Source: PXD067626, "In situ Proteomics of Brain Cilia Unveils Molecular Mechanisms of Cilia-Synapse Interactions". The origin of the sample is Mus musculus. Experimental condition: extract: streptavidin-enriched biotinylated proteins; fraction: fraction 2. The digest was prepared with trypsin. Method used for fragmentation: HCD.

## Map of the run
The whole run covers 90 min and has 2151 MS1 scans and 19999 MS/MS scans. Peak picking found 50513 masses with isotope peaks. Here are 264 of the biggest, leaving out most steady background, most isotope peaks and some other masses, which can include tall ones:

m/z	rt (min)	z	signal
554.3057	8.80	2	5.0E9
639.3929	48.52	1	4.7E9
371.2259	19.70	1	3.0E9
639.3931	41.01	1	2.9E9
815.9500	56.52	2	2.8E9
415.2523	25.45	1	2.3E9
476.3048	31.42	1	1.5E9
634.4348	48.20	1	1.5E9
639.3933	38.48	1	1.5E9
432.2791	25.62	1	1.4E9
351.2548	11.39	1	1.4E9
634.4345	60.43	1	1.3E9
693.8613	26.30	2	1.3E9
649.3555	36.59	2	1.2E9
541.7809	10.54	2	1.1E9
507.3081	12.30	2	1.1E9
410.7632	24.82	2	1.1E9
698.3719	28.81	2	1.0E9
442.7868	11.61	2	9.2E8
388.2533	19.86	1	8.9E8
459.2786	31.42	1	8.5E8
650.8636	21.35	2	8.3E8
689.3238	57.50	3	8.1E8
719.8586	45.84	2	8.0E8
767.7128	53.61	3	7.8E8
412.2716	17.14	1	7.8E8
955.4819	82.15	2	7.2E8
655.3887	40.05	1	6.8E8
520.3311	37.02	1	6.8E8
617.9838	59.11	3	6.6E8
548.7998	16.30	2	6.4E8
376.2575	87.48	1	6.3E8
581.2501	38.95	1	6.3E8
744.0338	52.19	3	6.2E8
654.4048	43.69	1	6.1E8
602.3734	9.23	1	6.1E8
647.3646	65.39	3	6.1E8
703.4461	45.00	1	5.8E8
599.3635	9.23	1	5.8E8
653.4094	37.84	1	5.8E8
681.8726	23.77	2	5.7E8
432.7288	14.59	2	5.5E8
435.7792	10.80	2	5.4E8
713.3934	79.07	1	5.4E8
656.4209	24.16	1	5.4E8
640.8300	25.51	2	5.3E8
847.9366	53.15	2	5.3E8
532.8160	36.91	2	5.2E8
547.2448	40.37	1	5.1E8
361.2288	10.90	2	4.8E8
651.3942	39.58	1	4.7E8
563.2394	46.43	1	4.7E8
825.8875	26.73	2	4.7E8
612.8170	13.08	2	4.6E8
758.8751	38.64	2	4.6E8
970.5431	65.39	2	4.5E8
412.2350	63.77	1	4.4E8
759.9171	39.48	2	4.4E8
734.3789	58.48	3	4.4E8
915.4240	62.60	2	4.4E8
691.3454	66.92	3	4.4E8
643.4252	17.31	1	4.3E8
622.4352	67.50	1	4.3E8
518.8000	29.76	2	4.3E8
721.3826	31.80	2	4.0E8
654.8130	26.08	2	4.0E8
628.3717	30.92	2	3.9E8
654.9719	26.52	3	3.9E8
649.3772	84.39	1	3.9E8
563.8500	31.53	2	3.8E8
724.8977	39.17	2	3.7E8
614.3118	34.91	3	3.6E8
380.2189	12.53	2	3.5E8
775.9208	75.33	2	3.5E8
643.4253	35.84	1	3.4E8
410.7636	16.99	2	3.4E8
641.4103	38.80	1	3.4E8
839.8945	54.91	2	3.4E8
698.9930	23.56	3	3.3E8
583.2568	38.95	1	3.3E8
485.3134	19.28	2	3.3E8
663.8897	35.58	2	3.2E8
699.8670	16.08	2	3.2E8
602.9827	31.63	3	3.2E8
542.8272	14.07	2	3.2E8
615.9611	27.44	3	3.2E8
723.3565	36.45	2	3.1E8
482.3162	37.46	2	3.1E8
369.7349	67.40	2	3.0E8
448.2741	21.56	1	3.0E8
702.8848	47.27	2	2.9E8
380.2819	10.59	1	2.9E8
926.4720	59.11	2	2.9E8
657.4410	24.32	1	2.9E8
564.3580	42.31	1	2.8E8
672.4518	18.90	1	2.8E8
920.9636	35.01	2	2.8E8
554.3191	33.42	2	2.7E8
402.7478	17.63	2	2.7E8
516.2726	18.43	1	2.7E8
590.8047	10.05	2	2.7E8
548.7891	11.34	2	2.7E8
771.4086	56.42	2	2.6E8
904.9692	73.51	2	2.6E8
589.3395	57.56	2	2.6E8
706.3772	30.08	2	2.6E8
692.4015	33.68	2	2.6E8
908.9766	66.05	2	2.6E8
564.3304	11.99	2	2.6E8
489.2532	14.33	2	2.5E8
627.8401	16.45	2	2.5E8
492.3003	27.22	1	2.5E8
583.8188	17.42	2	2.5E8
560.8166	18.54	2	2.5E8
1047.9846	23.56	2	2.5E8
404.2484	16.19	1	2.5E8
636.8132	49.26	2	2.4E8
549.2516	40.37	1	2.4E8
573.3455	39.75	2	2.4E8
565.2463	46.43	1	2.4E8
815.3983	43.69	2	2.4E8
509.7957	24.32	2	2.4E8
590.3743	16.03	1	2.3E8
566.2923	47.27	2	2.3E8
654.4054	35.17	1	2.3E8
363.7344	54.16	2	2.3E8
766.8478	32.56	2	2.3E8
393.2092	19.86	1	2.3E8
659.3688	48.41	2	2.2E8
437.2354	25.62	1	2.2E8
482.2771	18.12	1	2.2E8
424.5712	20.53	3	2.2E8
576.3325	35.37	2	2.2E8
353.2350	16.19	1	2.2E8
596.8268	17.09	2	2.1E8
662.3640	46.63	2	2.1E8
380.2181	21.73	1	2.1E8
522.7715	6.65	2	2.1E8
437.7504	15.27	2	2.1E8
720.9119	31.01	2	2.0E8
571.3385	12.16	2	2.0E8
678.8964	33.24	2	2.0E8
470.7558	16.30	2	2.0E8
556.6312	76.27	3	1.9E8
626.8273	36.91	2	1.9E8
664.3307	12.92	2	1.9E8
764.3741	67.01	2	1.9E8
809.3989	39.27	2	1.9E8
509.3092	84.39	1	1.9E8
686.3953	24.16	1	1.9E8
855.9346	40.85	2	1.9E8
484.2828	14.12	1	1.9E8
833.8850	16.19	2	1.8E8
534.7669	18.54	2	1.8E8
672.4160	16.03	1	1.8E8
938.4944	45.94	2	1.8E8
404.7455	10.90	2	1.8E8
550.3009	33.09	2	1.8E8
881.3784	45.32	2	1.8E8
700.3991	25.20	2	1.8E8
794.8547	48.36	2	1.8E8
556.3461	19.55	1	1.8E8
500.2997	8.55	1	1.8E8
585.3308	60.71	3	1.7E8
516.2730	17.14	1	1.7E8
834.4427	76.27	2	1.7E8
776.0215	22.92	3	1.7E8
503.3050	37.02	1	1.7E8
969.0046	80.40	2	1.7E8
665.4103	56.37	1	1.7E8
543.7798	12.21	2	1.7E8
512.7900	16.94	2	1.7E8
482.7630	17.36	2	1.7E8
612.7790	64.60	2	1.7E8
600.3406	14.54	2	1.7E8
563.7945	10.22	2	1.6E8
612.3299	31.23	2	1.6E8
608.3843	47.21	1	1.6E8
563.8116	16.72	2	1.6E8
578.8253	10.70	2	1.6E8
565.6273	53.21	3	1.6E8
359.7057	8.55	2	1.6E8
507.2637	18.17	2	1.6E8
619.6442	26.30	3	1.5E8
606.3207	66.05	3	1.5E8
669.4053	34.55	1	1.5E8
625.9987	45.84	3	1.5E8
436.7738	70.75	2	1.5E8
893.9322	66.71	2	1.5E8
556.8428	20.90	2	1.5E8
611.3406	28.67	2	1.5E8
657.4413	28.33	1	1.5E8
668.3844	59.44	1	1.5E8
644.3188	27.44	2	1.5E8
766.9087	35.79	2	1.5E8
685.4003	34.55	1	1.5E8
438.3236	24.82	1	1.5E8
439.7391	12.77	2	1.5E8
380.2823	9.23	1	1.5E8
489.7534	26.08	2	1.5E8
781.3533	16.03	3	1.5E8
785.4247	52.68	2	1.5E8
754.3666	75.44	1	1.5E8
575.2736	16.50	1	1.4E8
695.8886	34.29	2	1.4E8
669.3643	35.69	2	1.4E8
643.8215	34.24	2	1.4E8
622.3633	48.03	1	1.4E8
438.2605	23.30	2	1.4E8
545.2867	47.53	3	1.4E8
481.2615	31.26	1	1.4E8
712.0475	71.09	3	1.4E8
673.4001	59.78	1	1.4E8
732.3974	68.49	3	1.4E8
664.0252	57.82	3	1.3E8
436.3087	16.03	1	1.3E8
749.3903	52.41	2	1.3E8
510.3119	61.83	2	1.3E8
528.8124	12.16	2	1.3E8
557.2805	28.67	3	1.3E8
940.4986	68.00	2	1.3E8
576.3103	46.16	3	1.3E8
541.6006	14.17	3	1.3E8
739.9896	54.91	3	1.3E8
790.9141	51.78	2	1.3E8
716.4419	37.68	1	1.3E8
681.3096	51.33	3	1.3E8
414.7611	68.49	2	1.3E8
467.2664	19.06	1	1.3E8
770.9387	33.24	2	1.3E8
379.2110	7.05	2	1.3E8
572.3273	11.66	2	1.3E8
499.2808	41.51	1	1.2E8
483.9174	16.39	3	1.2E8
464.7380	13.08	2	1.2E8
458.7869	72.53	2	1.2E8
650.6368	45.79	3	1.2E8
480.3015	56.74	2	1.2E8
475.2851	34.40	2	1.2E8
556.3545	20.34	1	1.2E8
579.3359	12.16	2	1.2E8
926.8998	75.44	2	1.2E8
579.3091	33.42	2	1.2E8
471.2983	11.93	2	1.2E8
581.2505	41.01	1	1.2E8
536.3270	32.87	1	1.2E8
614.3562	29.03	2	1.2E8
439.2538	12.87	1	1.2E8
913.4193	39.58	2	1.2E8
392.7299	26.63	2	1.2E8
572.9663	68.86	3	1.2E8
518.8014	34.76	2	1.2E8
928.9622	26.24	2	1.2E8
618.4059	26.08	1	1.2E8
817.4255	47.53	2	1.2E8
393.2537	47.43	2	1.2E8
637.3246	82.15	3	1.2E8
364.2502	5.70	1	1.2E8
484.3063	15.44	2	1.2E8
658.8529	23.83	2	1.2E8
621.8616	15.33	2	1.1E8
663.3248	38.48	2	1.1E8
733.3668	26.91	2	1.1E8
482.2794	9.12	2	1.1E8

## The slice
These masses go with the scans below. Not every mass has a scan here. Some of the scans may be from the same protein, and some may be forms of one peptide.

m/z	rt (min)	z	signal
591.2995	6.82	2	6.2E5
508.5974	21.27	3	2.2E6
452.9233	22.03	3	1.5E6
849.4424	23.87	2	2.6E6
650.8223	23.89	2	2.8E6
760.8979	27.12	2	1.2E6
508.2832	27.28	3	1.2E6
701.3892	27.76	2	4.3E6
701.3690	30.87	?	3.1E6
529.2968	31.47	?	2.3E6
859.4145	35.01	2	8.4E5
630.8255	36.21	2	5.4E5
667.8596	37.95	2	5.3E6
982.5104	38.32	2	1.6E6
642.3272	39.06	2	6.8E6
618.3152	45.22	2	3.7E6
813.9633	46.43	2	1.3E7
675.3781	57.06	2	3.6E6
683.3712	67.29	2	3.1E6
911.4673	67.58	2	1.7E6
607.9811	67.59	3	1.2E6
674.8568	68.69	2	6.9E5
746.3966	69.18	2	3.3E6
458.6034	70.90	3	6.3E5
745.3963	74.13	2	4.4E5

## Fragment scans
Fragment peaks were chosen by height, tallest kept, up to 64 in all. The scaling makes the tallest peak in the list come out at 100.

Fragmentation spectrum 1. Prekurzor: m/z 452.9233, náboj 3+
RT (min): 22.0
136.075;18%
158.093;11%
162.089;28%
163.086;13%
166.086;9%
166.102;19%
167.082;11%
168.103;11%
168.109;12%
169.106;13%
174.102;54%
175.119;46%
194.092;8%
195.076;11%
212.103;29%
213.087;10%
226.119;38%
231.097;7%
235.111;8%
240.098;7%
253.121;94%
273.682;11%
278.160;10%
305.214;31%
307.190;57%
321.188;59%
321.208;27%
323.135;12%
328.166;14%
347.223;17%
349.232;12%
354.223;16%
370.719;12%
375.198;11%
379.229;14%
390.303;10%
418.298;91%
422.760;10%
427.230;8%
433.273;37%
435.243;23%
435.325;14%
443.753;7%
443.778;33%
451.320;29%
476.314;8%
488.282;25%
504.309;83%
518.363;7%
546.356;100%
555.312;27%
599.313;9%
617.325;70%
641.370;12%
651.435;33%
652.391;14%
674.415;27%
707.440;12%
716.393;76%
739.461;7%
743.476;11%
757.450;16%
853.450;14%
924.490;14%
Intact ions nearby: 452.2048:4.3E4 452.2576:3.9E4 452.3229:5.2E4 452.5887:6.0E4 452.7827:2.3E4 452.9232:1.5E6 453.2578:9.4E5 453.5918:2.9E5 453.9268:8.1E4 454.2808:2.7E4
Putative peptide: [TMTpro]-QAHVELAER
Match probability: 99%
Alternatives: none found
From: DNA polymerase delta catalytic subunit (Pold1, P52431)
Fragment annotation: y1-NH3+ at 158.093, y1+ at 175.119, intact tag at 305.214, b3++ at 321.188, b4++ at 370.719, y3+ at 375.198, y7++ at 427.230, b1+ at 433.273, b5++ at 435.243, a2+ at 476.314, y4+ at 488.282, b2+ at 504.309, y5-H2O+ at 599.313, y5+ at 617.325, b3+ at 641.370, y6+ at 716.393, y7+ at 853.450, y8+ at 924.490

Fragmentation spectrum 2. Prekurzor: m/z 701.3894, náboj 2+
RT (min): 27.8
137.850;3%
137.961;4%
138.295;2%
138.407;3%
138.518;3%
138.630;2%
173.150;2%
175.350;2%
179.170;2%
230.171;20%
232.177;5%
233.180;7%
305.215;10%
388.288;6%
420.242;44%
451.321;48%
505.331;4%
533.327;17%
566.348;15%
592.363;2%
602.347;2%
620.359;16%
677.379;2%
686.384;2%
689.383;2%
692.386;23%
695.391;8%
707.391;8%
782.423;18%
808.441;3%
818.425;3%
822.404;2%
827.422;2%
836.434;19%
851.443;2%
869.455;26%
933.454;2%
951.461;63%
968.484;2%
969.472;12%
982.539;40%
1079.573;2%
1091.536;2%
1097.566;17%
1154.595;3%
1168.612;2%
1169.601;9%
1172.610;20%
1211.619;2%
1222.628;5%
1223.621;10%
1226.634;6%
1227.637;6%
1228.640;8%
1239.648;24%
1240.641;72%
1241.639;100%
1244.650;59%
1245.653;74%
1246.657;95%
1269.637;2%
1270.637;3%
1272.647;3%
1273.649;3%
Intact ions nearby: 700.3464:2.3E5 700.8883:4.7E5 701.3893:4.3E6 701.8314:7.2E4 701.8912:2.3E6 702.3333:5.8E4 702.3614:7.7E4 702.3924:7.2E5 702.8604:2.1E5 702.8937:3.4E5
Putative peptide: [TMTpro]-DLSSEDK[TMTpro]
Match probability: 99%
Alternatives: none found
From: Tetraspanin-2 (Tspan2, Q922J6)
Fragment annotation: intact tag at 305.215, b1+ at 420.242, y1+ at 451.321, a2+ at 505.331, b2+ at 533.327, y2+ at 566.348, a3+ at 592.363, b3-H2O+ at 602.347, b3+ at 620.359, y3-H2O+ at 677.379, b4-H2O+ at 689.383, prec-H2O++ at 692.386, y3+ at 695.391, b4+ at 707.391, y4+ at 782.423, a5+ at 808.441, b5-H2O+ at 818.425, b5+ at 836.434, y5-H2O+ at 851.443, y5+ at 869.455, b6-H2O+ at 933.454, b6+ at 951.461, y6+ at 982.539

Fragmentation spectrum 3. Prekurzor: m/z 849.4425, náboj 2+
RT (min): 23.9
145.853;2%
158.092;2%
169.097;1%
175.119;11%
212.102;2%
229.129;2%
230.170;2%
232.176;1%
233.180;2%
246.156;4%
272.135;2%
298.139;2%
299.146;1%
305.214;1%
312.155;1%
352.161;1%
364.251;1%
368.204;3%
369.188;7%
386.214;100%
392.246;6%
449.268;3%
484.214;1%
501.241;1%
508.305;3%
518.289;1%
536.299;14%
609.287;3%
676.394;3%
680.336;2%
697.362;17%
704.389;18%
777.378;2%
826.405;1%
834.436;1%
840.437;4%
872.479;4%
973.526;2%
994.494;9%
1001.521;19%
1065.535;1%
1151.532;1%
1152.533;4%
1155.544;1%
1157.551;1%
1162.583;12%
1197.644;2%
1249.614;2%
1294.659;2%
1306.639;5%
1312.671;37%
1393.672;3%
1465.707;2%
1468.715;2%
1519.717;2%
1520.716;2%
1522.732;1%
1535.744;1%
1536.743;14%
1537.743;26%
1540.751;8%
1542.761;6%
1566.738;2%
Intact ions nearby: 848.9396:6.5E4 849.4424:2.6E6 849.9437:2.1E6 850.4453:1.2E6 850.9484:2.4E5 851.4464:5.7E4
Putative peptide: [TMTpro]-SGSPAPAEPVDPNR
Match probability: 99%
Alternatives: none found
From: BAI1-associated protein 3 (Baiap3, Q80TT2)
Fragment annotation: y1-NH3+ at 158.092, int. PA at 169.097, y1+ at 175.119, int. PN at 212.102, y2-NH3+ at 272.135, int. PAE at 298.139, intact tag at 305.214, int. PVD at 312.155, a1+ at 364.251, y3-H2O+ at 368.204, y3-NH3+ at 369.188, y3+ at 386.214, b1+ at 392.246, b2+ at 449.268, y4-NH3+ at 484.214, y4+ at 501.241, a3+ at 508.305, b3-H2O+ at 518.289, b3+ at 536.299, int. PAEPVD at 609.287, a5+ at 676.394, y6-NH3+ at 680.336, y6+ at 697.362, b5+ at 704.389, y7+ at 826.405, prec-H2O++ at 840.437, b7+ at 872.479, a8+ at 973.526, y9+ at 994.494, b8+ at 1001.521, y10+ at 1065.535, y11+ at 1162.583, b10+ at 1197.644, y12+ at 1249.614, b11-H2O+ at 1294.659, y13+ at 1306.639, b11+ at 1312.671

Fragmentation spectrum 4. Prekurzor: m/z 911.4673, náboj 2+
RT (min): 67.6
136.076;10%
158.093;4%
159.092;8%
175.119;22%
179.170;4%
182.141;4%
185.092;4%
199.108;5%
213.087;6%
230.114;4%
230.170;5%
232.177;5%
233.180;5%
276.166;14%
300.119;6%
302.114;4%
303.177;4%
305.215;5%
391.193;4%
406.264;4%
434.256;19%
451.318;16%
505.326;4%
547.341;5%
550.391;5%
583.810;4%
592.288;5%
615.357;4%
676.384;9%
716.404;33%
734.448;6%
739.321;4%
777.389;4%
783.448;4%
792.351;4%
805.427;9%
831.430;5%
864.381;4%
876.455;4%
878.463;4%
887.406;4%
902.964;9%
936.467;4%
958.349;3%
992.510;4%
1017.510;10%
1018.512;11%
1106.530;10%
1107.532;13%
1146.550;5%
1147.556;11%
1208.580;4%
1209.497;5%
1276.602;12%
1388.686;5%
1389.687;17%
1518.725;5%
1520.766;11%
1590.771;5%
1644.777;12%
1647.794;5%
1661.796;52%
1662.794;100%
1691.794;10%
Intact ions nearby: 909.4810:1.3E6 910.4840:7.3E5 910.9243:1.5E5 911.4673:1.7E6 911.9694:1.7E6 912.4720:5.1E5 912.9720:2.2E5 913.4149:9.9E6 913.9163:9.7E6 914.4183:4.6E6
Putative peptide: [TMTpro]-ELEEWDTQLAQR
Match probability: 99%
Alternatives: none found
From: Ubiquitin carboxyl-terminal hydrolase 25 (Usp25, P57080)
Fragment annotation: y1-NH3+ at 158.093, immonium W at 159.092, y1+ at 175.119, y2+ at 303.177, intact tag at 305.215, a1+ at 406.264, b1+ at 434.256, b2+ at 547.341, y5+ at 615.357, b3+ at 676.384, y6+ at 716.404, b4+ at 805.427, y7+ at 831.430, y8+ at 1017.510, y8+ isotope at 1018.512, b6+ at 1106.530, b6+ isotope at 1107.532, y9+ at 1146.550, y11+ at 1388.686

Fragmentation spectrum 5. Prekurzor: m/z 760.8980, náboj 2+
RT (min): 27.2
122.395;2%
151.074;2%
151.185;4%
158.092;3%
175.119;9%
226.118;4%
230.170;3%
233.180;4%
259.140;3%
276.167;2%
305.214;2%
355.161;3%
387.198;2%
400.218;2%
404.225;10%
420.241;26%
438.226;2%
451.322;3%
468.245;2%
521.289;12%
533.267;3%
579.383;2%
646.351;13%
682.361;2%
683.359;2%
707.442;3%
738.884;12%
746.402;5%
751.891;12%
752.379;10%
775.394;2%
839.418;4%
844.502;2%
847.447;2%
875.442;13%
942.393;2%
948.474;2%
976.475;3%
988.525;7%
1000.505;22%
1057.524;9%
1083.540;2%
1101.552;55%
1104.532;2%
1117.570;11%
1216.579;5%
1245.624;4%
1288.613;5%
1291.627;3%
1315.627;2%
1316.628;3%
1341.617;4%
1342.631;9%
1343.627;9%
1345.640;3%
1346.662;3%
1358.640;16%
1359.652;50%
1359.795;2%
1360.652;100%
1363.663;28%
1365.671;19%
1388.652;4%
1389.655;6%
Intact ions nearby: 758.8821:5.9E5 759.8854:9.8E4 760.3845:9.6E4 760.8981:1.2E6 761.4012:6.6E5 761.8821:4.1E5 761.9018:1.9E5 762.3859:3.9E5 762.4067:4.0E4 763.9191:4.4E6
Putative peptide: [TMTpro]-DTPQELEQTR
Match probability: 99%
Alternatives: none found
From: Cullin-2 (Cul2, Q9D4H8)
Fragment annotation: y1-NH3+ at 158.092, y1+ at 175.119, y2-NH3+ at 259.140, y2+ at 276.167, intact tag at 305.214, int. PQE at 355.161, y3-NH3+ at 387.198, y3+ at 404.225, b1+ at 420.241, int. PQEL at 468.245, b2+ at 521.289, y4+ at 533.267, y5+ at 646.351, b4+ at 746.402, prec-H2O++ at 751.891, prec-NH3++ at 752.379, y6+ at 775.394, a5+ at 847.447, b5+ at 875.442, b6+ at 988.525, y8+ at 1000.505, y9-H2O+ at 1083.540, y9+ at 1101.552, b7+ at 1117.570, b8+ at 1245.624

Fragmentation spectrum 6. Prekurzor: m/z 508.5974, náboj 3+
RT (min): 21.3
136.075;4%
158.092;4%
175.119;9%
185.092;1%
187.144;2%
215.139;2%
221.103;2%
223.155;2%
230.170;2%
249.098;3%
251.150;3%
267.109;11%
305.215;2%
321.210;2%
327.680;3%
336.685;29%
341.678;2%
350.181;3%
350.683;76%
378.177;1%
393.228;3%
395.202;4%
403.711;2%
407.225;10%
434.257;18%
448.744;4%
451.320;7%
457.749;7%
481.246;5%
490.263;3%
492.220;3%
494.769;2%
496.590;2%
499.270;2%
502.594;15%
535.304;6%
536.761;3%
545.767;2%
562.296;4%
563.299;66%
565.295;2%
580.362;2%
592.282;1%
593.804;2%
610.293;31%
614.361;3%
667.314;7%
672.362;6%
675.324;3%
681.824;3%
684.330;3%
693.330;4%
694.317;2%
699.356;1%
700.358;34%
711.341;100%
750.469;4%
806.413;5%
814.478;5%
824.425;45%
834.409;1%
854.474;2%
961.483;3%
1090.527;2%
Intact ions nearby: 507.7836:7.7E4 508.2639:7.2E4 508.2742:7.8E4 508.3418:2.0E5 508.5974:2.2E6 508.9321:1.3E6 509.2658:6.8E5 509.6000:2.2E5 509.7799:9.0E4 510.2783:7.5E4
Putative peptide: [TMTpro]-EEHLTTNGYR
Match probability: 99%
Alternatives: none found
From: Sortilin (Sort1, Q6PHU5)
Fragment annotation: immonium Y at 136.075, y1-NH3+ at 158.092, y1+ at 175.119, int. LT-CO at 187.144, int. LT at 215.139, int. HL-CO at 223.155, int. EH-H2O at 249.098, int. HL at 251.150, int. EH at 267.109, intact tag at 305.215, b3-H2O++ at 341.678, b3++ at 350.683, y3-NH3+ at 378.177, y3+ at 395.202, y7-H2O++ at 403.711, b4++ at 407.225, b1+ at 434.257, b5-H2O++ at 448.744, b5++ at 457.749, y8++ at 481.246, y4-NH3+ at 492.220, b6-H2O++ at 499.270, prec-H2O+++ at 502.594, a2+ at 535.304, y9-H2O++ at 536.761, y9++ at 545.767, b2+ at 563.299, b7++ at 565.295, y5-H2O+ at 592.282, b8++ at 593.804, y5+ at 610.293, a3+ at 672.362, y6-H2O+ at 693.330, y6-NH3+ at 694.317, b3+ at 700.358, y6+ at 711.341, y7-H2O+ at 806.413, y7+ at 824.425, y8+ at 961.483, y9+ at 1090.527

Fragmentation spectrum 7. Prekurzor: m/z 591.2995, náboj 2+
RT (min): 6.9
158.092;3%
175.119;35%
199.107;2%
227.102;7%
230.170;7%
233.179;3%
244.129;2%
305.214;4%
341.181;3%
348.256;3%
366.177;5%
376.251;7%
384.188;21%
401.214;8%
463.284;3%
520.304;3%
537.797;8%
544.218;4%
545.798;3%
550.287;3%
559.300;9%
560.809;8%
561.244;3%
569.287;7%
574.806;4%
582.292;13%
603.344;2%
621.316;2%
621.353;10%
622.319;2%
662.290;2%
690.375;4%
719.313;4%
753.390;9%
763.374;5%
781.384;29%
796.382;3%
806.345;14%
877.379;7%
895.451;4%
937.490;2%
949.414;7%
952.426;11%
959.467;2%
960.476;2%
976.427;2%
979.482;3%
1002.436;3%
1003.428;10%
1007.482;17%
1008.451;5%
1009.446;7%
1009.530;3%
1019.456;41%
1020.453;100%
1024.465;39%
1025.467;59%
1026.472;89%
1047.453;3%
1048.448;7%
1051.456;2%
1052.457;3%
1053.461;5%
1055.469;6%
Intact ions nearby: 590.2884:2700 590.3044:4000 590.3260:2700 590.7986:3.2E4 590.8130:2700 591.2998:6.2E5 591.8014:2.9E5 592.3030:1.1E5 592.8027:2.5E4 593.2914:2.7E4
Putative peptide: [TMTpro]-ASGTC[Carbamidomethyl]PER
Match probability: 99%
Alternatives: none found
From: Agrin (Agrn, M0QWP1)
Fragment annotation: y1-NH3+ at 158.092, y1+ at 175.119, intact tag at 305.214, a1+ at 348.256, b1+ at 376.251, y3-NH3+ at 384.188, y3+ at 401.214, b2+ at 463.284, b3+ at 520.304, y4-NH3+ at 544.218, y4+ at 561.244, prec-H2O++ at 582.292, b4-H2O+ at 603.344, b4+ at 621.353, y5+ at 662.290, y6+ at 719.313, a5+ at 753.390, b5-H2O+ at 763.374, b5+ at 781.384, y7+ at 806.345, a7+ at 979.482, b7+ at 1007.482

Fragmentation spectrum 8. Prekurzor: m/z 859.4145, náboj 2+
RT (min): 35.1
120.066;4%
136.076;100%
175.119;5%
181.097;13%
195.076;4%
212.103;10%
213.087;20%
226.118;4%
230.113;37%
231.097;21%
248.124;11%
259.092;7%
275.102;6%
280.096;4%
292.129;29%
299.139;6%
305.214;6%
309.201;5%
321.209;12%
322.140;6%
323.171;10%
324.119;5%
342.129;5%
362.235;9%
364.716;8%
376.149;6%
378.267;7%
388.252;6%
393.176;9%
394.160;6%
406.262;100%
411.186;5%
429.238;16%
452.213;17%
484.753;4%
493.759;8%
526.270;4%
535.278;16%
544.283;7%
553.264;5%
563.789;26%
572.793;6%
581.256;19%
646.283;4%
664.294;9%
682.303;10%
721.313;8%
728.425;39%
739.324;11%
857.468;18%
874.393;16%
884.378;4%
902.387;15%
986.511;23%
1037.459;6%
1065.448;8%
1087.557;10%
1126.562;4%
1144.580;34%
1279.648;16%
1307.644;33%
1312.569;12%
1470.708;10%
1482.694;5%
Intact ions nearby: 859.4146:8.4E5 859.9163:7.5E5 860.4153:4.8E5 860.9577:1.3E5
Putative peptide: [TMTpro]-TPPQEETGYYQT
Match probability: 99%
Alternatives: none found
From: Ubiquitin carboxyl-terminal hydrolase 25 (Usp25, P57080)
Fragment annotation: y1+ at 120.066, immonium Y at 136.076, int. PQ at 226.118, y2-H2O+ at 230.113, y2-NH3+ at 231.097, y2+ at 248.124, int. EE at 259.092, int. YQ at 292.129, intact tag at 305.214, int. TGY at 322.140, int. PPQ at 323.171, a1+ at 378.267, y3-H2O+ at 393.176, y3-NH3+ at 394.160, b1+ at 406.262, y3+ at 411.186, int. PPQE at 452.213, int. PPQEE at 581.256, int. PPQEET at 682.303, b4+ at 728.425, b5+ at 857.468, b6+ at 986.511, b7+ at 1087.557, b8-H2O+ at 1126.562, b8+ at 1144.580, a9+ at 1279.648, b9+ at 1307.644, y11+ at 1312.569, b10+ at 1470.708

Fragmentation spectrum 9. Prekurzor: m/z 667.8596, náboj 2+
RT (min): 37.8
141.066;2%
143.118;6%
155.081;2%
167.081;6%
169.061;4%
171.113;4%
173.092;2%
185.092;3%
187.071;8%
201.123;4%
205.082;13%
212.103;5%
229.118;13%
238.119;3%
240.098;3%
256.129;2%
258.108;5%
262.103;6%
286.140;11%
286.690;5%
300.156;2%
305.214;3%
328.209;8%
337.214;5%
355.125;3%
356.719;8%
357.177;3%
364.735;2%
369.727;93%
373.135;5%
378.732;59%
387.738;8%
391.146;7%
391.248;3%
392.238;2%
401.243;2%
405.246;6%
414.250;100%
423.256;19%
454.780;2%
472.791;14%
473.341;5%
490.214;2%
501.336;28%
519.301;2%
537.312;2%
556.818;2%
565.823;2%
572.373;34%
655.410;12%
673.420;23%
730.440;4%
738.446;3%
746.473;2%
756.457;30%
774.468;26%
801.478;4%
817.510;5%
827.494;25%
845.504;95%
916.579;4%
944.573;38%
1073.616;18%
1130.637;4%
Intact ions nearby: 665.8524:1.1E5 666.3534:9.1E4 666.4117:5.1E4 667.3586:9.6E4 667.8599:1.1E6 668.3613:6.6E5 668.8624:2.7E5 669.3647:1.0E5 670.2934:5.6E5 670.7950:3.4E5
Putative peptide: [TMTpro]-PVATTAVEGAD
Match probability: 99%
Alternatives: none found
From: 26S proteasome non-ATPase regulatory subunit 5 (Psmd5, Q8BJY1)
Fragment annotation: int. VA-CO at 143.118, int. AT-H2O at 155.081, int. VA at 171.113, int. AT at 173.092, y2-H2O+ at 187.071, int. VE-CO at 201.123, y2+ at 205.082, int. VE at 229.118, int. EGA-H2O at 240.098, int. EGA at 258.108, y3+ at 262.103, int. VEG at 286.140, int. AVE at 300.156, intact tag at 305.214, int. AVEG at 357.177, y4-H2O+ at 373.135, y4+ at 391.146, a2+ at 473.341, y5+ at 490.214, b2+ at 501.336, b3+ at 572.373, b4-H2O+ at 655.410, b4+ at 673.420, a5+ at 746.473, b5-H2O+ at 756.457, b5+ at 774.468, a6+ at 817.510, b6-H2O+ at 827.494, b6+ at 845.504, a7+ at 916.579, b7+ at 944.573, b8+ at 1073.616, b9+ at 1130.637

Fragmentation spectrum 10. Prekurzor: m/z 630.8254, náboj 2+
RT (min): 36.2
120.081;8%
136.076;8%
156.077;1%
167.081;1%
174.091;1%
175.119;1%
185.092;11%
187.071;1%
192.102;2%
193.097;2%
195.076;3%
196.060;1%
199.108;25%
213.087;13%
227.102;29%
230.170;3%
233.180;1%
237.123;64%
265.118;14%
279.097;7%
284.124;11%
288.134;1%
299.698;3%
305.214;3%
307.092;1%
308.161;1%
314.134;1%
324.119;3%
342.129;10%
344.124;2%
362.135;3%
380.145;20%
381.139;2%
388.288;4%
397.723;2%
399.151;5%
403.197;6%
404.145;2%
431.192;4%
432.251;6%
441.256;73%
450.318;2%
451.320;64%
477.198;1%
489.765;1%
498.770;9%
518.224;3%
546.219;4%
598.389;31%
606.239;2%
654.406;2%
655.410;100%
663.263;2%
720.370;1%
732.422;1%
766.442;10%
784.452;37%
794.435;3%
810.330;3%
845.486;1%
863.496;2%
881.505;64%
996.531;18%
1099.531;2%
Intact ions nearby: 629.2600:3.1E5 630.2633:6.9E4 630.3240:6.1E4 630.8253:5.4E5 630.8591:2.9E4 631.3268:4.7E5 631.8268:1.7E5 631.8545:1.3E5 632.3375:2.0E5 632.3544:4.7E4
Putative peptide: TYDPEGFK[TMTpro]
Match probability: 99%
Alternatives: none found
From: Diphosphoinositol polyphosphate phosphohydrolase 3-alpha (Nudt10, P0C027)
Fragment annotation: immonium F at 120.081, immonium Y at 136.076, int. DP-CO at 185.092, int. EG at 187.071, int. PE-CO at 199.108, int. DP at 213.087, int. PE at 227.102, a2+ at 237.123, b2+ at 265.118, int. YD at 279.097, int. PEG at 284.124, intact tag at 305.214, int. DPE-H2O at 324.119, int. DPE at 342.129, b3-H2O+ at 362.135, b3+ at 380.145, int. DPEG at 399.151, int. PEGF at 431.192, y5-H2O++ at 432.251, y5++ at 441.256, y1+ at 451.320, b4+ at 477.198, y6-H2O++ at 489.765, y6++ at 498.770, y2+ at 598.389, b5+ at 606.239, y3+ at 655.410, b6+ at 663.263, y4-H2O+ at 766.442, y4+ at 784.452, b7+ at 810.330, y5-H2O+ at 863.496, y5+ at 881.505, y6+ at 996.531

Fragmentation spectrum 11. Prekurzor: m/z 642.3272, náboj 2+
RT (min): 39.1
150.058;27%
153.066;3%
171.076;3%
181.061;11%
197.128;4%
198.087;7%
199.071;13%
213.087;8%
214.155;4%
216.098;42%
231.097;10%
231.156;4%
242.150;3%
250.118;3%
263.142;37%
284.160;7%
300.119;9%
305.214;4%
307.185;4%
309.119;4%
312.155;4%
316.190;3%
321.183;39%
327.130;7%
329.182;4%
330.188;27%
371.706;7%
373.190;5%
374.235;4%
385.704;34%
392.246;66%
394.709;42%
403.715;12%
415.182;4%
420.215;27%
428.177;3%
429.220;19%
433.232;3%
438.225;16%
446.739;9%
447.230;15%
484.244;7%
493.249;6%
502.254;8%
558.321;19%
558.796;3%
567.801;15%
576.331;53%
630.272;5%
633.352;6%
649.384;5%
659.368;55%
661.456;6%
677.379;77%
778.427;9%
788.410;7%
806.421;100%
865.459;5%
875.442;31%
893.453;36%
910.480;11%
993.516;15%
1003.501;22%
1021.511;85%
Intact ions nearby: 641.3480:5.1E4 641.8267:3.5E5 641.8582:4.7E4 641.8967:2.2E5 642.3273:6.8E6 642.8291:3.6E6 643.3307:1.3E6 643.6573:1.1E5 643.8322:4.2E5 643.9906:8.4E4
Putative peptide: [TMTpro]-SPSTESQLM
Match probability: 99%
Alternatives: none found
From: Beta-adducin (Add2, Q9QYB8)
Fragment annotation: y1+ at 150.058, int. SQ-H2O at 198.087, int. TE-H2O at 213.087, int. QL-CO at 214.155, int. SQ at 216.098, int. TE at 231.097, int. QL at 242.150, y2+ at 263.142, intact tag at 305.214, int. SQL at 329.182, y3-H2O+ at 373.190, b1+ at 392.246, int. PSTE at 415.182, b3-H2O+ at 558.321, b3+ at 576.331, int. PSTESQ at 630.272, a4+ at 649.384, b4-H2O+ at 659.368, b4+ at 677.379, a5+ at 778.427, b5-H2O+ at 788.410, b5+ at 806.421, a6+ at 865.459, b6-H2O+ at 875.442, b6+ at 893.453, a7+ at 993.516, b7-H2O+ at 1003.501, b7+ at 1021.511

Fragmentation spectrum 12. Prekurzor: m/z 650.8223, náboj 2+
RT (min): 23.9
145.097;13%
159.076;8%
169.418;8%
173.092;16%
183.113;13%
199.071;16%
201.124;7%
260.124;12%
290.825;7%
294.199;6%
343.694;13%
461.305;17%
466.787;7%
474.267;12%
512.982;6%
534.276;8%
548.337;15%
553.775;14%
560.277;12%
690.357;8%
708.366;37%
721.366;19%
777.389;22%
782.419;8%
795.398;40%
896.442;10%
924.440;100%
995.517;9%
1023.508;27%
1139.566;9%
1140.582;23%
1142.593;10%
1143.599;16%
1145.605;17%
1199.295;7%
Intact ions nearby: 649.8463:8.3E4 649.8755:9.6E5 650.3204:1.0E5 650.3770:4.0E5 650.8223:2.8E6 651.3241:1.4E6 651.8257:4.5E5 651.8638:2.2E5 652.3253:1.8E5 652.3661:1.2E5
Putative peptide: [TMTpro]-GVSC[Carbamidomethyl]SEVTAS
Match probability: 99%
Alternatives: none found
From: Beta-adducin (Add2, Q9QYB8)
Fragment annotation: int. TA-CO at 145.097, y2-H2O+ at 159.076, int. TA at 173.092, int. VT-H2O at 183.113, int. VT at 201.124, y3-H2O+ at 260.124, b2+ at 461.305, b3+ at 548.337, b4-H2O+ at 690.357, b4+ at 708.366, b5-H2O+ at 777.389, b5+ at 795.398, a6+ at 896.442, b6+ at 924.440, a7+ at 995.517, b7+ at 1023.508

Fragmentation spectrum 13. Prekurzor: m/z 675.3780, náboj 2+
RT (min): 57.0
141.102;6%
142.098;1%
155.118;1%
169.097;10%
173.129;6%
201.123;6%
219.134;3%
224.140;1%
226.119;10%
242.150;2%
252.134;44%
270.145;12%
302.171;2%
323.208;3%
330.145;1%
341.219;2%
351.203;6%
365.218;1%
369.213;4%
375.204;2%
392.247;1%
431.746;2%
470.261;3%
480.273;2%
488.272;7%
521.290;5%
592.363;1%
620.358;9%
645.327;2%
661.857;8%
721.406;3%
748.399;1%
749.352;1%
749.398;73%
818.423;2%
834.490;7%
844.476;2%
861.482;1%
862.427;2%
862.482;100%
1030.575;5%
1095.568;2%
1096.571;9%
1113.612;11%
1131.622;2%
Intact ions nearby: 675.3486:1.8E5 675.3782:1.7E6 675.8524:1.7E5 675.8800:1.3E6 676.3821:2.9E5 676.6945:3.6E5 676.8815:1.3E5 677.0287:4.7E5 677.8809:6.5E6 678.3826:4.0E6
Putative peptide: [TMTpro]-SEVEIPATVT
Match probability: 99%
Alternatives: none found
From: Beta-adducin (Add2, Q9QYB8)
Fragment annotation: int. PA-CO at 141.102, int. PA at 169.097, y2-H2O+ at 201.123, y2+ at 219.134, int. PAT-H2O at 252.134, int. PAT at 270.145, y3-H2O+ at 302.171, int. PATV at 369.213, b1+ at 392.247, y5-H2O+ at 470.261, y5+ at 488.272, b2+ at 521.290, a3+ at 592.363, b3+ at 620.358, a4+ at 721.406, b4+ at 749.398, a5+ at 834.490, b5-H2O+ at 844.476, b5+ at 862.482, b7+ at 1030.575, b8-H2O+ at 1113.612, b8+ at 1131.622

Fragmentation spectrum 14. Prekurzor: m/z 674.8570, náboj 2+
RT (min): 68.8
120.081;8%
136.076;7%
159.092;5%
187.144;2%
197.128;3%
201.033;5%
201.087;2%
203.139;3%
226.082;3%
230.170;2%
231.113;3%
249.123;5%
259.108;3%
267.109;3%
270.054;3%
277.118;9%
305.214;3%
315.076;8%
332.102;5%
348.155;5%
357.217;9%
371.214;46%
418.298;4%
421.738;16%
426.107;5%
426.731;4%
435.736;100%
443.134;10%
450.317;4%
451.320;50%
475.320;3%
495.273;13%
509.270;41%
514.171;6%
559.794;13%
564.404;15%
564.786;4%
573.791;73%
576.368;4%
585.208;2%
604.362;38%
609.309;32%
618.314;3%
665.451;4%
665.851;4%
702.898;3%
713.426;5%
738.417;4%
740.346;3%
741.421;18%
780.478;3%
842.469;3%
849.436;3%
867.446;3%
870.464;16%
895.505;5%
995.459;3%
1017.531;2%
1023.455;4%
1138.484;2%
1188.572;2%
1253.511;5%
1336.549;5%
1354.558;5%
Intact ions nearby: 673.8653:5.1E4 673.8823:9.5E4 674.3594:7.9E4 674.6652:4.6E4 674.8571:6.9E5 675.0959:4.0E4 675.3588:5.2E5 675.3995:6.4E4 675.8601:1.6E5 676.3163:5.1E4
Putative peptide: [TMTpro]-LGEHEFEAL
Match probability: 99%
Alternatives: none found
From: Beta-adducin (Add2, Q9QYB8)
Fragment annotation: immonium F at 120.081, int. EA at 201.087, y2+ at 203.139, int. EF-CO at 249.123, int. EF-H2O at 259.108, int. EH at 267.109, int. EF at 277.118, intact tag at 305.214, int. FEA at 348.155, b4++ at 371.214, b1+ at 418.298, b5-H2O++ at 426.731, b5++ at 435.736, b2+ at 475.320, b6++ at 509.270, b7-H2O++ at 564.786, b7++ at 573.791, a3+ at 576.368, b3+ at 604.362, b8++ at 609.309, prec-H2O++ at 665.851, a4+ at 713.426, b4+ at 741.421, a5+ at 842.469, b5+ at 870.464, b6+ at 1017.531

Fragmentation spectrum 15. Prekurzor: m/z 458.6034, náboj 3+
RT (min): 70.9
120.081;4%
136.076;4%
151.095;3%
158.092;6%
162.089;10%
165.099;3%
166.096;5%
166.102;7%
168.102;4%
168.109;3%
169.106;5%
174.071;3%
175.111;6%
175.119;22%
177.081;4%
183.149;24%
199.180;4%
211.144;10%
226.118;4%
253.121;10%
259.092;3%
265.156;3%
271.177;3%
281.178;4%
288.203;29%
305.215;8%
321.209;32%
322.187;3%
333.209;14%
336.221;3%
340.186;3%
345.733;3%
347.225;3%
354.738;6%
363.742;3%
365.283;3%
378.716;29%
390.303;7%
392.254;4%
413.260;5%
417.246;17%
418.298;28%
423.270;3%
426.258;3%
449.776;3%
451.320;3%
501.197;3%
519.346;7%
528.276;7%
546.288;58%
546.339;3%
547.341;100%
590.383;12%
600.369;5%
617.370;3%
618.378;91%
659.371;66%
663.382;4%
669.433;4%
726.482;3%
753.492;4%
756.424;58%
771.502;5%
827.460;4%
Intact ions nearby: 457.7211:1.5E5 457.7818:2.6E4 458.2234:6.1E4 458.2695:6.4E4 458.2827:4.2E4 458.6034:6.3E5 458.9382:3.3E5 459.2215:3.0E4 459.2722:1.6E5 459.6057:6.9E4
Putative peptide: [TMTpro]-LEAPLEELR
Match probability: 99%
Alternatives: none found
From: 26S proteasome non-ATPase regulatory subunit 5 (Psmd5, Q8BJY1)
Fragment annotation: y1-NH3+ at 158.092, y1+ at 175.119, int. PL-CO at 183.149, int. PL at 211.144, int. EE at 259.092, y2-NH3+ at 271.177, y2+ at 288.203, intact tag at 305.215, int. PLE at 340.186, y6++ at 378.716, a1+ at 390.303, y3+ at 417.246, b1+ at 418.298, a2+ at 519.346, y4-H2O+ at 528.276, y4+ at 546.288, b2+ at 547.341, a3+ at 590.383, b3-H2O+ at 600.369, b3+ at 618.378, y5+ at 659.371, y6+ at 756.424, y7+ at 827.460

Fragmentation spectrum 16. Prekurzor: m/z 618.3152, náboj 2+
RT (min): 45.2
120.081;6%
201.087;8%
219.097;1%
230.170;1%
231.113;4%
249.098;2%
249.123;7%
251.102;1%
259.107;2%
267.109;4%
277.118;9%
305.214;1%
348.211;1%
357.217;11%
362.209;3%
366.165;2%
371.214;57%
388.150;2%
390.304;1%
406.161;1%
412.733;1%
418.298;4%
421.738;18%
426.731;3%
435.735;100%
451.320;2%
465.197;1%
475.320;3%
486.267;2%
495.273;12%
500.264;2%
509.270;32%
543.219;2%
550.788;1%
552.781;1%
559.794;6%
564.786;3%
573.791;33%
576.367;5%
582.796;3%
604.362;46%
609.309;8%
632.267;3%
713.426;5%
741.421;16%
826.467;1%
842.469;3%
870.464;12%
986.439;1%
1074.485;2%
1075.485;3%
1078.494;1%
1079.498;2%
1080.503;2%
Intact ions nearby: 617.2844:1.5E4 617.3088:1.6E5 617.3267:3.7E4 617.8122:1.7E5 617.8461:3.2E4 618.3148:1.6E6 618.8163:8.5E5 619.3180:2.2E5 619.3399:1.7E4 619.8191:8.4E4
Against scan 14, this peptide measures about 113.08 Da lighter. Recurring here: that scan's b2+, b3+, b4+, b4++, b5+, b5++, b6++ and b7++.
Putative peptide: [TMTpro]-LGEHEFEA
Match probability: 99%
Alternatives: none found
From: Beta-adducin (Add2, Q9QYB8)
Fragment annotation: immonium F at 120.081, y2-H2O+ at 201.087, y2+ at 219.097, int. EH-H2O at 249.098, int. EF-CO at 249.123, int. EF-H2O at 259.107, int. EH at 267.109, int. EF at 277.118, intact tag at 305.214, b4-H2O++ at 362.209, y3+ at 366.165, b4++ at 371.214, int. EFE-H2O at 388.150, a1+ at 390.304, int. EFE at 406.161, b1+ at 418.298, b5-H2O++ at 426.731, b5++ at 435.735, b2+ at 475.320, b6-H2O++ at 500.264, b6++ at 509.270, int. EHEF at 543.219, b7-H2O++ at 564.786, b7++ at 573.791, a3+ at 576.367, b3+ at 604.362, prec-H2O++ at 609.309, y5+ at 632.267, a4+ at 713.426, b4+ at 741.421, a5+ at 842.469, b5+ at 870.464

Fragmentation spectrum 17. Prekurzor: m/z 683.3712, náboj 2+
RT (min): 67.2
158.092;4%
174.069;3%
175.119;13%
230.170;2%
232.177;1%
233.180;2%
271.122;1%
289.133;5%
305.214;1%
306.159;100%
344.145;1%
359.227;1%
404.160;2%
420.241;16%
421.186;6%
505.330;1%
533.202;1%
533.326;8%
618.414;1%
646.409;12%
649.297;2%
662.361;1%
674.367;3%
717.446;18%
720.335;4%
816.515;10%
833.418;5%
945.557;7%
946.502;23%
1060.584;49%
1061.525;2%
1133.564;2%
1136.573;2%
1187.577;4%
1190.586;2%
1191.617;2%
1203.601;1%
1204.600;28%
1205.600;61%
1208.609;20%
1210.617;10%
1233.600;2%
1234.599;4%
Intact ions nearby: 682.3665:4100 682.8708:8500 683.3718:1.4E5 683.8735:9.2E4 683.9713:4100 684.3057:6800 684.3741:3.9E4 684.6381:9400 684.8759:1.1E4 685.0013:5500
Putative peptide: [TMTpro]-DILAVEDMR
Match probability: 99%
Alternatives: none found
From: Ubiquitin carboxyl-terminal hydrolase 25 (Usp25, P57080)
Fragment annotation: y1-NH3+ at 158.092, y1+ at 175.119, y2-NH3+ at 289.133, intact tag at 305.214, y2+ at 306.159, int. VED at 344.145, y3-NH3+ at 404.160, b1+ at 420.241, y3+ at 421.186, a2+ at 505.330, y4-NH3+ at 533.202, b2+ at 533.326, a3+ at 618.414, b3+ at 646.409, y5+ at 649.297, prec-H2O++ at 674.367, b4+ at 717.446, y6+ at 720.335, b5+ at 816.515, y7+ at 833.418, b6+ at 945.557, y8+ at 946.502, b7+ at 1060.584, b8+ at 1191.617

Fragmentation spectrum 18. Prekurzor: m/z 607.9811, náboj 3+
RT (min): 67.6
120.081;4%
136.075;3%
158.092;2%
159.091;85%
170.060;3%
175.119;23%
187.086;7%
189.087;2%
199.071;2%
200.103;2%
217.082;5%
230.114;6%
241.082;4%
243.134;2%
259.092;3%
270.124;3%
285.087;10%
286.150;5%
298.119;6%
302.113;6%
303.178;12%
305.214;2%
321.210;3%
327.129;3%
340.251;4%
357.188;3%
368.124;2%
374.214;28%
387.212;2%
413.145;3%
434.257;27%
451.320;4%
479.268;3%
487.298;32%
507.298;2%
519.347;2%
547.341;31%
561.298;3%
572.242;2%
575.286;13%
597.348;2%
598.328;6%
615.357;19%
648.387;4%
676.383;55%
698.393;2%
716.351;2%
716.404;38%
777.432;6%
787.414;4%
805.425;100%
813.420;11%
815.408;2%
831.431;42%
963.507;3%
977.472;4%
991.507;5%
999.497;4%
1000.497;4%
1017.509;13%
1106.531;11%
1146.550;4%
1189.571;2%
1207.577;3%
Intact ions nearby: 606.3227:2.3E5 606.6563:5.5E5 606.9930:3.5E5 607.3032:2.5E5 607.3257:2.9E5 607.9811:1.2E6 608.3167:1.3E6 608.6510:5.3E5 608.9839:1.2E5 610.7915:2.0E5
Same neutral mass as scan 4, at another charge and at about the same time. Recurring here: that scan's b6+, y1+, y2+, y5+, y6+, y7+, y8+ and y9+.
Putative peptide: [TMTpro]-ELEEWDTQLAQR
Match probability: 99%
Alternatives: none found
From: Ubiquitin carboxyl-terminal hydrolase 25 (Usp25, P57080)
Fragment annotation: y1-NH3+ at 158.092, immonium W at 159.091, y1+ at 175.119, int. DT-CO at 189.087, int. DT-H2O at 199.071, int. AQ at 200.103, int. DT at 217.082, int. TQ at 230.114, int. EE-H2O at 241.082, int. LE at 243.134, int. EE at 259.092, y2-NH3+ at 286.150, int. WD at 302.113, y2+ at 303.178, intact tag at 305.214, y3-NH3+ at 357.188, y3+ at 374.214, b1+ at 434.257, y4+ at 487.298, a2+ at 519.347, b2+ at 547.341, y5-NH3+ at 598.328, y5+ at 615.357, a3+ at 648.387, b3+ at 676.383, y6-H2O+ at 698.393, y6+ at 716.404, a4+ at 777.432, b4-H2O+ at 787.414, b4+ at 805.425, y7-H2O+ at 813.420, y7+ at 831.431, a5+ at 963.507, b5+ at 991.507, y8-H2O+ at 999.497, y8-H2O+ isotope at 1000.497, y8+ at 1017.509, b6+ at 1106.531, y9+ at 1146.550, b7-H2O+ at 1189.571, b7+ at 1207.577

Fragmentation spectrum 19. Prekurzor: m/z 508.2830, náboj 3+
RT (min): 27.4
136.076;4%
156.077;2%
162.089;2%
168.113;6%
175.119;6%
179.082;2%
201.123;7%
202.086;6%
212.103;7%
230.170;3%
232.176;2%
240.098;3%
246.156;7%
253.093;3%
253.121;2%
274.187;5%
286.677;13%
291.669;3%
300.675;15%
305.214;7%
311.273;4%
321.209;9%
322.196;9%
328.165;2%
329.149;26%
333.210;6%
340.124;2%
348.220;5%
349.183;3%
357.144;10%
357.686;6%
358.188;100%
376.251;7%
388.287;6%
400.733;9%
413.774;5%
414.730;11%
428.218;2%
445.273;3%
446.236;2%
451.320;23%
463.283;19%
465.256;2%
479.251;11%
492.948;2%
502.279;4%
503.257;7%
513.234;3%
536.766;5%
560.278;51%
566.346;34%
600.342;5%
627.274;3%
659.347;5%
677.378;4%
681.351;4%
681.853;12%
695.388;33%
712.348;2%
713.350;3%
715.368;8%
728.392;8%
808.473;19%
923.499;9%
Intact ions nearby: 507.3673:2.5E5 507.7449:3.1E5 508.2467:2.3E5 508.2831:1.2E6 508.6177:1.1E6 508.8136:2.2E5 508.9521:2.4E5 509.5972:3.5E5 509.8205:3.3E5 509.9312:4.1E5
Putative peptide: [TMTpro]-ASHDLEDK[TMTpro]
Match probability: 99%
Alternatives: none found
From: Ubiquitin carboxyl-terminal hydrolase 25 (Usp25, P57080)
Fragment annotation: int. HD at 253.093, b3-H2O++ at 291.669, b3++ at 300.675, intact tag at 305.214, int. SHD at 340.124, b4-H2O++ at 349.183, b4++ at 358.188, b1+ at 376.251, b5++ at 414.730, b2-H2O+ at 445.273, y1+ at 451.320, b2+ at 463.283, b6++ at 479.251, prec-H2O+++ at 502.279, b7++ at 536.766, y2+ at 566.346, b3+ at 600.342, y3-H2O+ at 677.378, y3+ at 695.388, b4+ at 715.368, y4+ at 808.473, y5+ at 923.499

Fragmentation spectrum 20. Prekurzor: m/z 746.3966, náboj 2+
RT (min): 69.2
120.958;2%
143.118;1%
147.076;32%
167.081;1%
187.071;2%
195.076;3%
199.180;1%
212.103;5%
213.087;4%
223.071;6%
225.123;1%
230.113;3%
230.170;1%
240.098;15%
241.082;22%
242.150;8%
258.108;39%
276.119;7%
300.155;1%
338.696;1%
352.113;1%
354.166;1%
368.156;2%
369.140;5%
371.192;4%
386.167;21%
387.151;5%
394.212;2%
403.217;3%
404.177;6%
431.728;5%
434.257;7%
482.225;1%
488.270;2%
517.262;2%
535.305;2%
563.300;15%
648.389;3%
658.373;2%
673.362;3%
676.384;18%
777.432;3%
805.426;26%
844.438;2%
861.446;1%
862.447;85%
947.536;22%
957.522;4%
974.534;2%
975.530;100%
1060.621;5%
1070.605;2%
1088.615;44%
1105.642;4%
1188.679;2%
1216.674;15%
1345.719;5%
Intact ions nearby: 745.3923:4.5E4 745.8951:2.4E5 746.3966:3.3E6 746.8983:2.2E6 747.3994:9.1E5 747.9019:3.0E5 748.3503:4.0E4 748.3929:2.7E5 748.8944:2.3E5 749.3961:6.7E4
Putative peptide: [TMTpro]-EELEGLIQEQ
Match probability: 99%
Alternatives: none found
From: Beta-adducin (Add2, Q9QYB8)
Fragment annotation: y1+ at 147.076, int. EG at 187.071, int. IQ at 242.150, y2-H2O+ at 258.108, y2+ at 276.119, int. LEG at 300.155, int. IQE at 371.192, y3-H2O+ at 386.167, y3-NH3+ at 387.151, y3+ at 404.177, b1+ at 434.257, y4+ at 517.262, a2+ at 535.305, b2+ at 563.300, a3+ at 648.389, b3-H2O+ at 658.373, b3+ at 676.384, a4+ at 777.432, b4+ at 805.426, b5-H2O+ at 844.438, b5+ at 862.447, a6+ at 947.536, b6-H2O+ at 957.522, b6+ at 975.530, a7+ at 1060.621, b7-H2O+ at 1070.605, b7+ at 1088.615, a8+ at 1188.679, b8+ at 1216.674, b9+ at 1345.719

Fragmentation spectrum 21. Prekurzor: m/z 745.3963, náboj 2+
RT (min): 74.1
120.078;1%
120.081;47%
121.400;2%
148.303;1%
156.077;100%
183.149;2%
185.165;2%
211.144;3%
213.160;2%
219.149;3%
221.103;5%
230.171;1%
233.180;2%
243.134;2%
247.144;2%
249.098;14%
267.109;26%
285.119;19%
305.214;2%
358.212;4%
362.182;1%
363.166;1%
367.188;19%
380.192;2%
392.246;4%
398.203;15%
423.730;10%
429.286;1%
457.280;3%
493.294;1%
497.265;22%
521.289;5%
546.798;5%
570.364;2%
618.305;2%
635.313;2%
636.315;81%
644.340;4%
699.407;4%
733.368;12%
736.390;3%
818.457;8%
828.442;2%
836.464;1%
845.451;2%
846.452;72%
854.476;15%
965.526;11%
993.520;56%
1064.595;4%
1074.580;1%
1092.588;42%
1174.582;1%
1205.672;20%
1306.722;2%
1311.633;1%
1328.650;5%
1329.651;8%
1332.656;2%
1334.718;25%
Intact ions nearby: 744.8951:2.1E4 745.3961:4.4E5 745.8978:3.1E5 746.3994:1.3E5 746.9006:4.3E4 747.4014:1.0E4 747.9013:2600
Putative peptide: [TMTpro]-SEDPLFVLEH
Match probability: 99%
Alternatives: none found
From: DNA polymerase delta catalytic subunit (Pold1, P52431)
Fragment annotation: immonium F at 120.081, y1+ at 156.077, int. PL-CO at 183.149, int. VL-CO at 185.165, int. PL at 211.144, int. VL at 213.160, int. FV-CO at 219.149, int. LE at 243.134, int. FV at 247.144, y2-H2O+ at 267.109, y2+ at 285.119, intact tag at 305.214, int. PLF at 358.212, y3-H2O+ at 380.192, b1+ at 392.246, y3+ at 398.203, int. PLFV at 457.280, a2+ at 493.294, b2+ at 521.289, int. PLFVL at 570.364, b3-H2O+ at 618.305, b3+ at 636.315, y5+ at 644.340, int. PLFVLE at 699.407, b4+ at 733.368, prec-H2O++ at 736.390, a5+ at 818.457, b5-H2O+ at 828.442, y7-H2O+ at 836.464, b5+ at 846.452, y7+ at 854.476, a6+ at 965.526, b6+ at 993.520, a7+ at 1064.595, b7-H2O+ at 1074.580, b7+ at 1092.588, b8+ at 1205.672, a9+ at 1306.722, b9+ at 1334.718

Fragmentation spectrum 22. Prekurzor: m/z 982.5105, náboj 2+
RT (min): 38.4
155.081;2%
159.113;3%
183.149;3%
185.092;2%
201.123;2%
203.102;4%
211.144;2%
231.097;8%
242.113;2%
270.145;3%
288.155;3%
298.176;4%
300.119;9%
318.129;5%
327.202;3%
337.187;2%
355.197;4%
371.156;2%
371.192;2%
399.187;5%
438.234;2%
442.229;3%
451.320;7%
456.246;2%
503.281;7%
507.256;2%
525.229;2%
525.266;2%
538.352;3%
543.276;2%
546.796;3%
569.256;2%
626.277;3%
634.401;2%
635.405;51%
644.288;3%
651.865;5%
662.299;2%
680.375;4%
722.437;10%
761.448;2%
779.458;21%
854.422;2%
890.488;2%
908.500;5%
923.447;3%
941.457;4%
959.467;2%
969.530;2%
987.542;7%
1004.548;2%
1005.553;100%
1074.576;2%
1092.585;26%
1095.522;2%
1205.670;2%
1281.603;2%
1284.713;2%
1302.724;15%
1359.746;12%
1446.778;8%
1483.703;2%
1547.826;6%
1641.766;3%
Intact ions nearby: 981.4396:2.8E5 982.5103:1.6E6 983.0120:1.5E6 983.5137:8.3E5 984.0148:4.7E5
Putative peptide: TESVTSGPLSPEGSPSK[TMTpro]
Match probability: 99%
Alternatives: none found
From: Beta-adducin (Add2, Q9QYB8)
Fragment annotation: int. GP at 155.081, int. PL-CO at 183.149, int. SP at 185.092, int. VT at 201.123, a2+ at 203.102, int. PL at 211.144, b2+ at 231.097, int. SGP at 242.113, int. SVT-H2O at 270.145, int. SVT at 288.155, int. PLS at 298.176, b3-H2O+ at 300.119, b3+ at 318.129, int. SGPL at 355.197, int. SPEG at 371.156, b4-H2O+ at 399.187, y1+ at 451.320, y2+ at 538.352, y8++ at 546.796, y3+ at 635.405, b7-H2O+ at 644.288, y10++ at 651.865, b7+ at 662.299, y11++ at 680.375, y4+ at 722.437, y5-H2O+ at 761.448, y5+ at 779.458, b9-H2O+ at 854.422, y6-H2O+ at 890.488, y6+ at 908.500, b10-H2O+ at 941.457, b10+ at 959.467, y7-H2O+ at 987.542, y7+ at 1005.553, y8-H2O+ at 1074.576, y8+ at 1092.585, y9+ at 1205.670, y10-H2O+ at 1284.713, y10+ at 1302.724, y11+ at 1359.746, y12+ at 1446.778, y13+ at 1547.826

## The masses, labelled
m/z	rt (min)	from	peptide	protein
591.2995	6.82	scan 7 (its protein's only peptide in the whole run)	[TMTpro]-ASGTC[Carbamidomethyl]PER	Agrn (rests on one peptide)
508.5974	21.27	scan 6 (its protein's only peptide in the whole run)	[TMTpro]-EEHLTTNGYR	Sort1 (rests on one peptide)
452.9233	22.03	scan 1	[TMTpro]-QAHVELAER	Pold1
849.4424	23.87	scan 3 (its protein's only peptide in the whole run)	[TMTpro]-SGSPAPAEPVDPNR	Baiap3 (rests on one peptide)
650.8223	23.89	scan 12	[TMTpro]-GVSC[Carbamidomethyl]SEVTAS	Add2
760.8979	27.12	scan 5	[TMTpro]-DTPQELEQTR	Cul2
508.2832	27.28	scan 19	[TMTpro]-ASHDLEDK[TMTpro]	Usp25
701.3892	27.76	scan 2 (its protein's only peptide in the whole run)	[TMTpro]-DLSSEDK[TMTpro]	Tspan2 (rests on one peptide)
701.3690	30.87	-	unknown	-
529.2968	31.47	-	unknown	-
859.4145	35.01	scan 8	[TMTpro]-TPPQEETGYYQT	Usp25
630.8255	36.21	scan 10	TYDPEGFK[TMTpro]	Nudt10
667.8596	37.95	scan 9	[TMTpro]-PVATTAVEGAD	Psmd5
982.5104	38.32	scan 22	TESVTSGPLSPEGSPSK[TMTpro]	Add2
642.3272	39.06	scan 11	[TMTpro]-SPSTESQLM	Add2
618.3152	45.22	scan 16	[TMTpro]-LGEHEFEA	Add2
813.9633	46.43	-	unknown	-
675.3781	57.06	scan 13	[TMTpro]-SEVEIPATVT	Add2
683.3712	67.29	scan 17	[TMTpro]-DILAVEDMR	Usp25
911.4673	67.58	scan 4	[TMTpro]-ELEEWDTQLAQR	Usp25
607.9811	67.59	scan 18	[TMTpro]-ELEEWDTQLAQR	Usp25
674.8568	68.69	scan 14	[TMTpro]-LGEHEFEAL	Add2
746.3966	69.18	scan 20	[TMTpro]-EELEGLIQEQ	Add2
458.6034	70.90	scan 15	[TMTpro]-LEAPLEELR	Psmd5
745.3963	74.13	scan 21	[TMTpro]-SEDPLFVLEH	Pold1

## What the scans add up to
- Scans 1 and 21: 2 peptides of DNA polymerase delta catalytic subunit (Pold1, P52431). These scans cover residues 896-904 and 937-946 of its 1105 residues.
- Scans 4, 8, 17, 18 and 19: 4 peptides of Ubiquitin carboxyl-terminal hydrolase 25 (Usp25, P57080). These scans cover residues 61-72, 700-711, 764-771 and 978-986 of its 1055 residues.
- Scans 9 and 15: 2 peptides of 26S proteasome non-ATPase regulatory subunit 5 (Psmd5, Q8BJY1). These scans cover residues 15-23 and 494-504 of its 504 residues.
- Scans 11, 12, 13, 14, 16, 20 and 22: 7 peptides of Beta-adducin (Add2, Q9QYB8). These scans cover residues 65-74, 174-183, 360-368, 396-405, 530-538 and 683-699 of its 725 residues.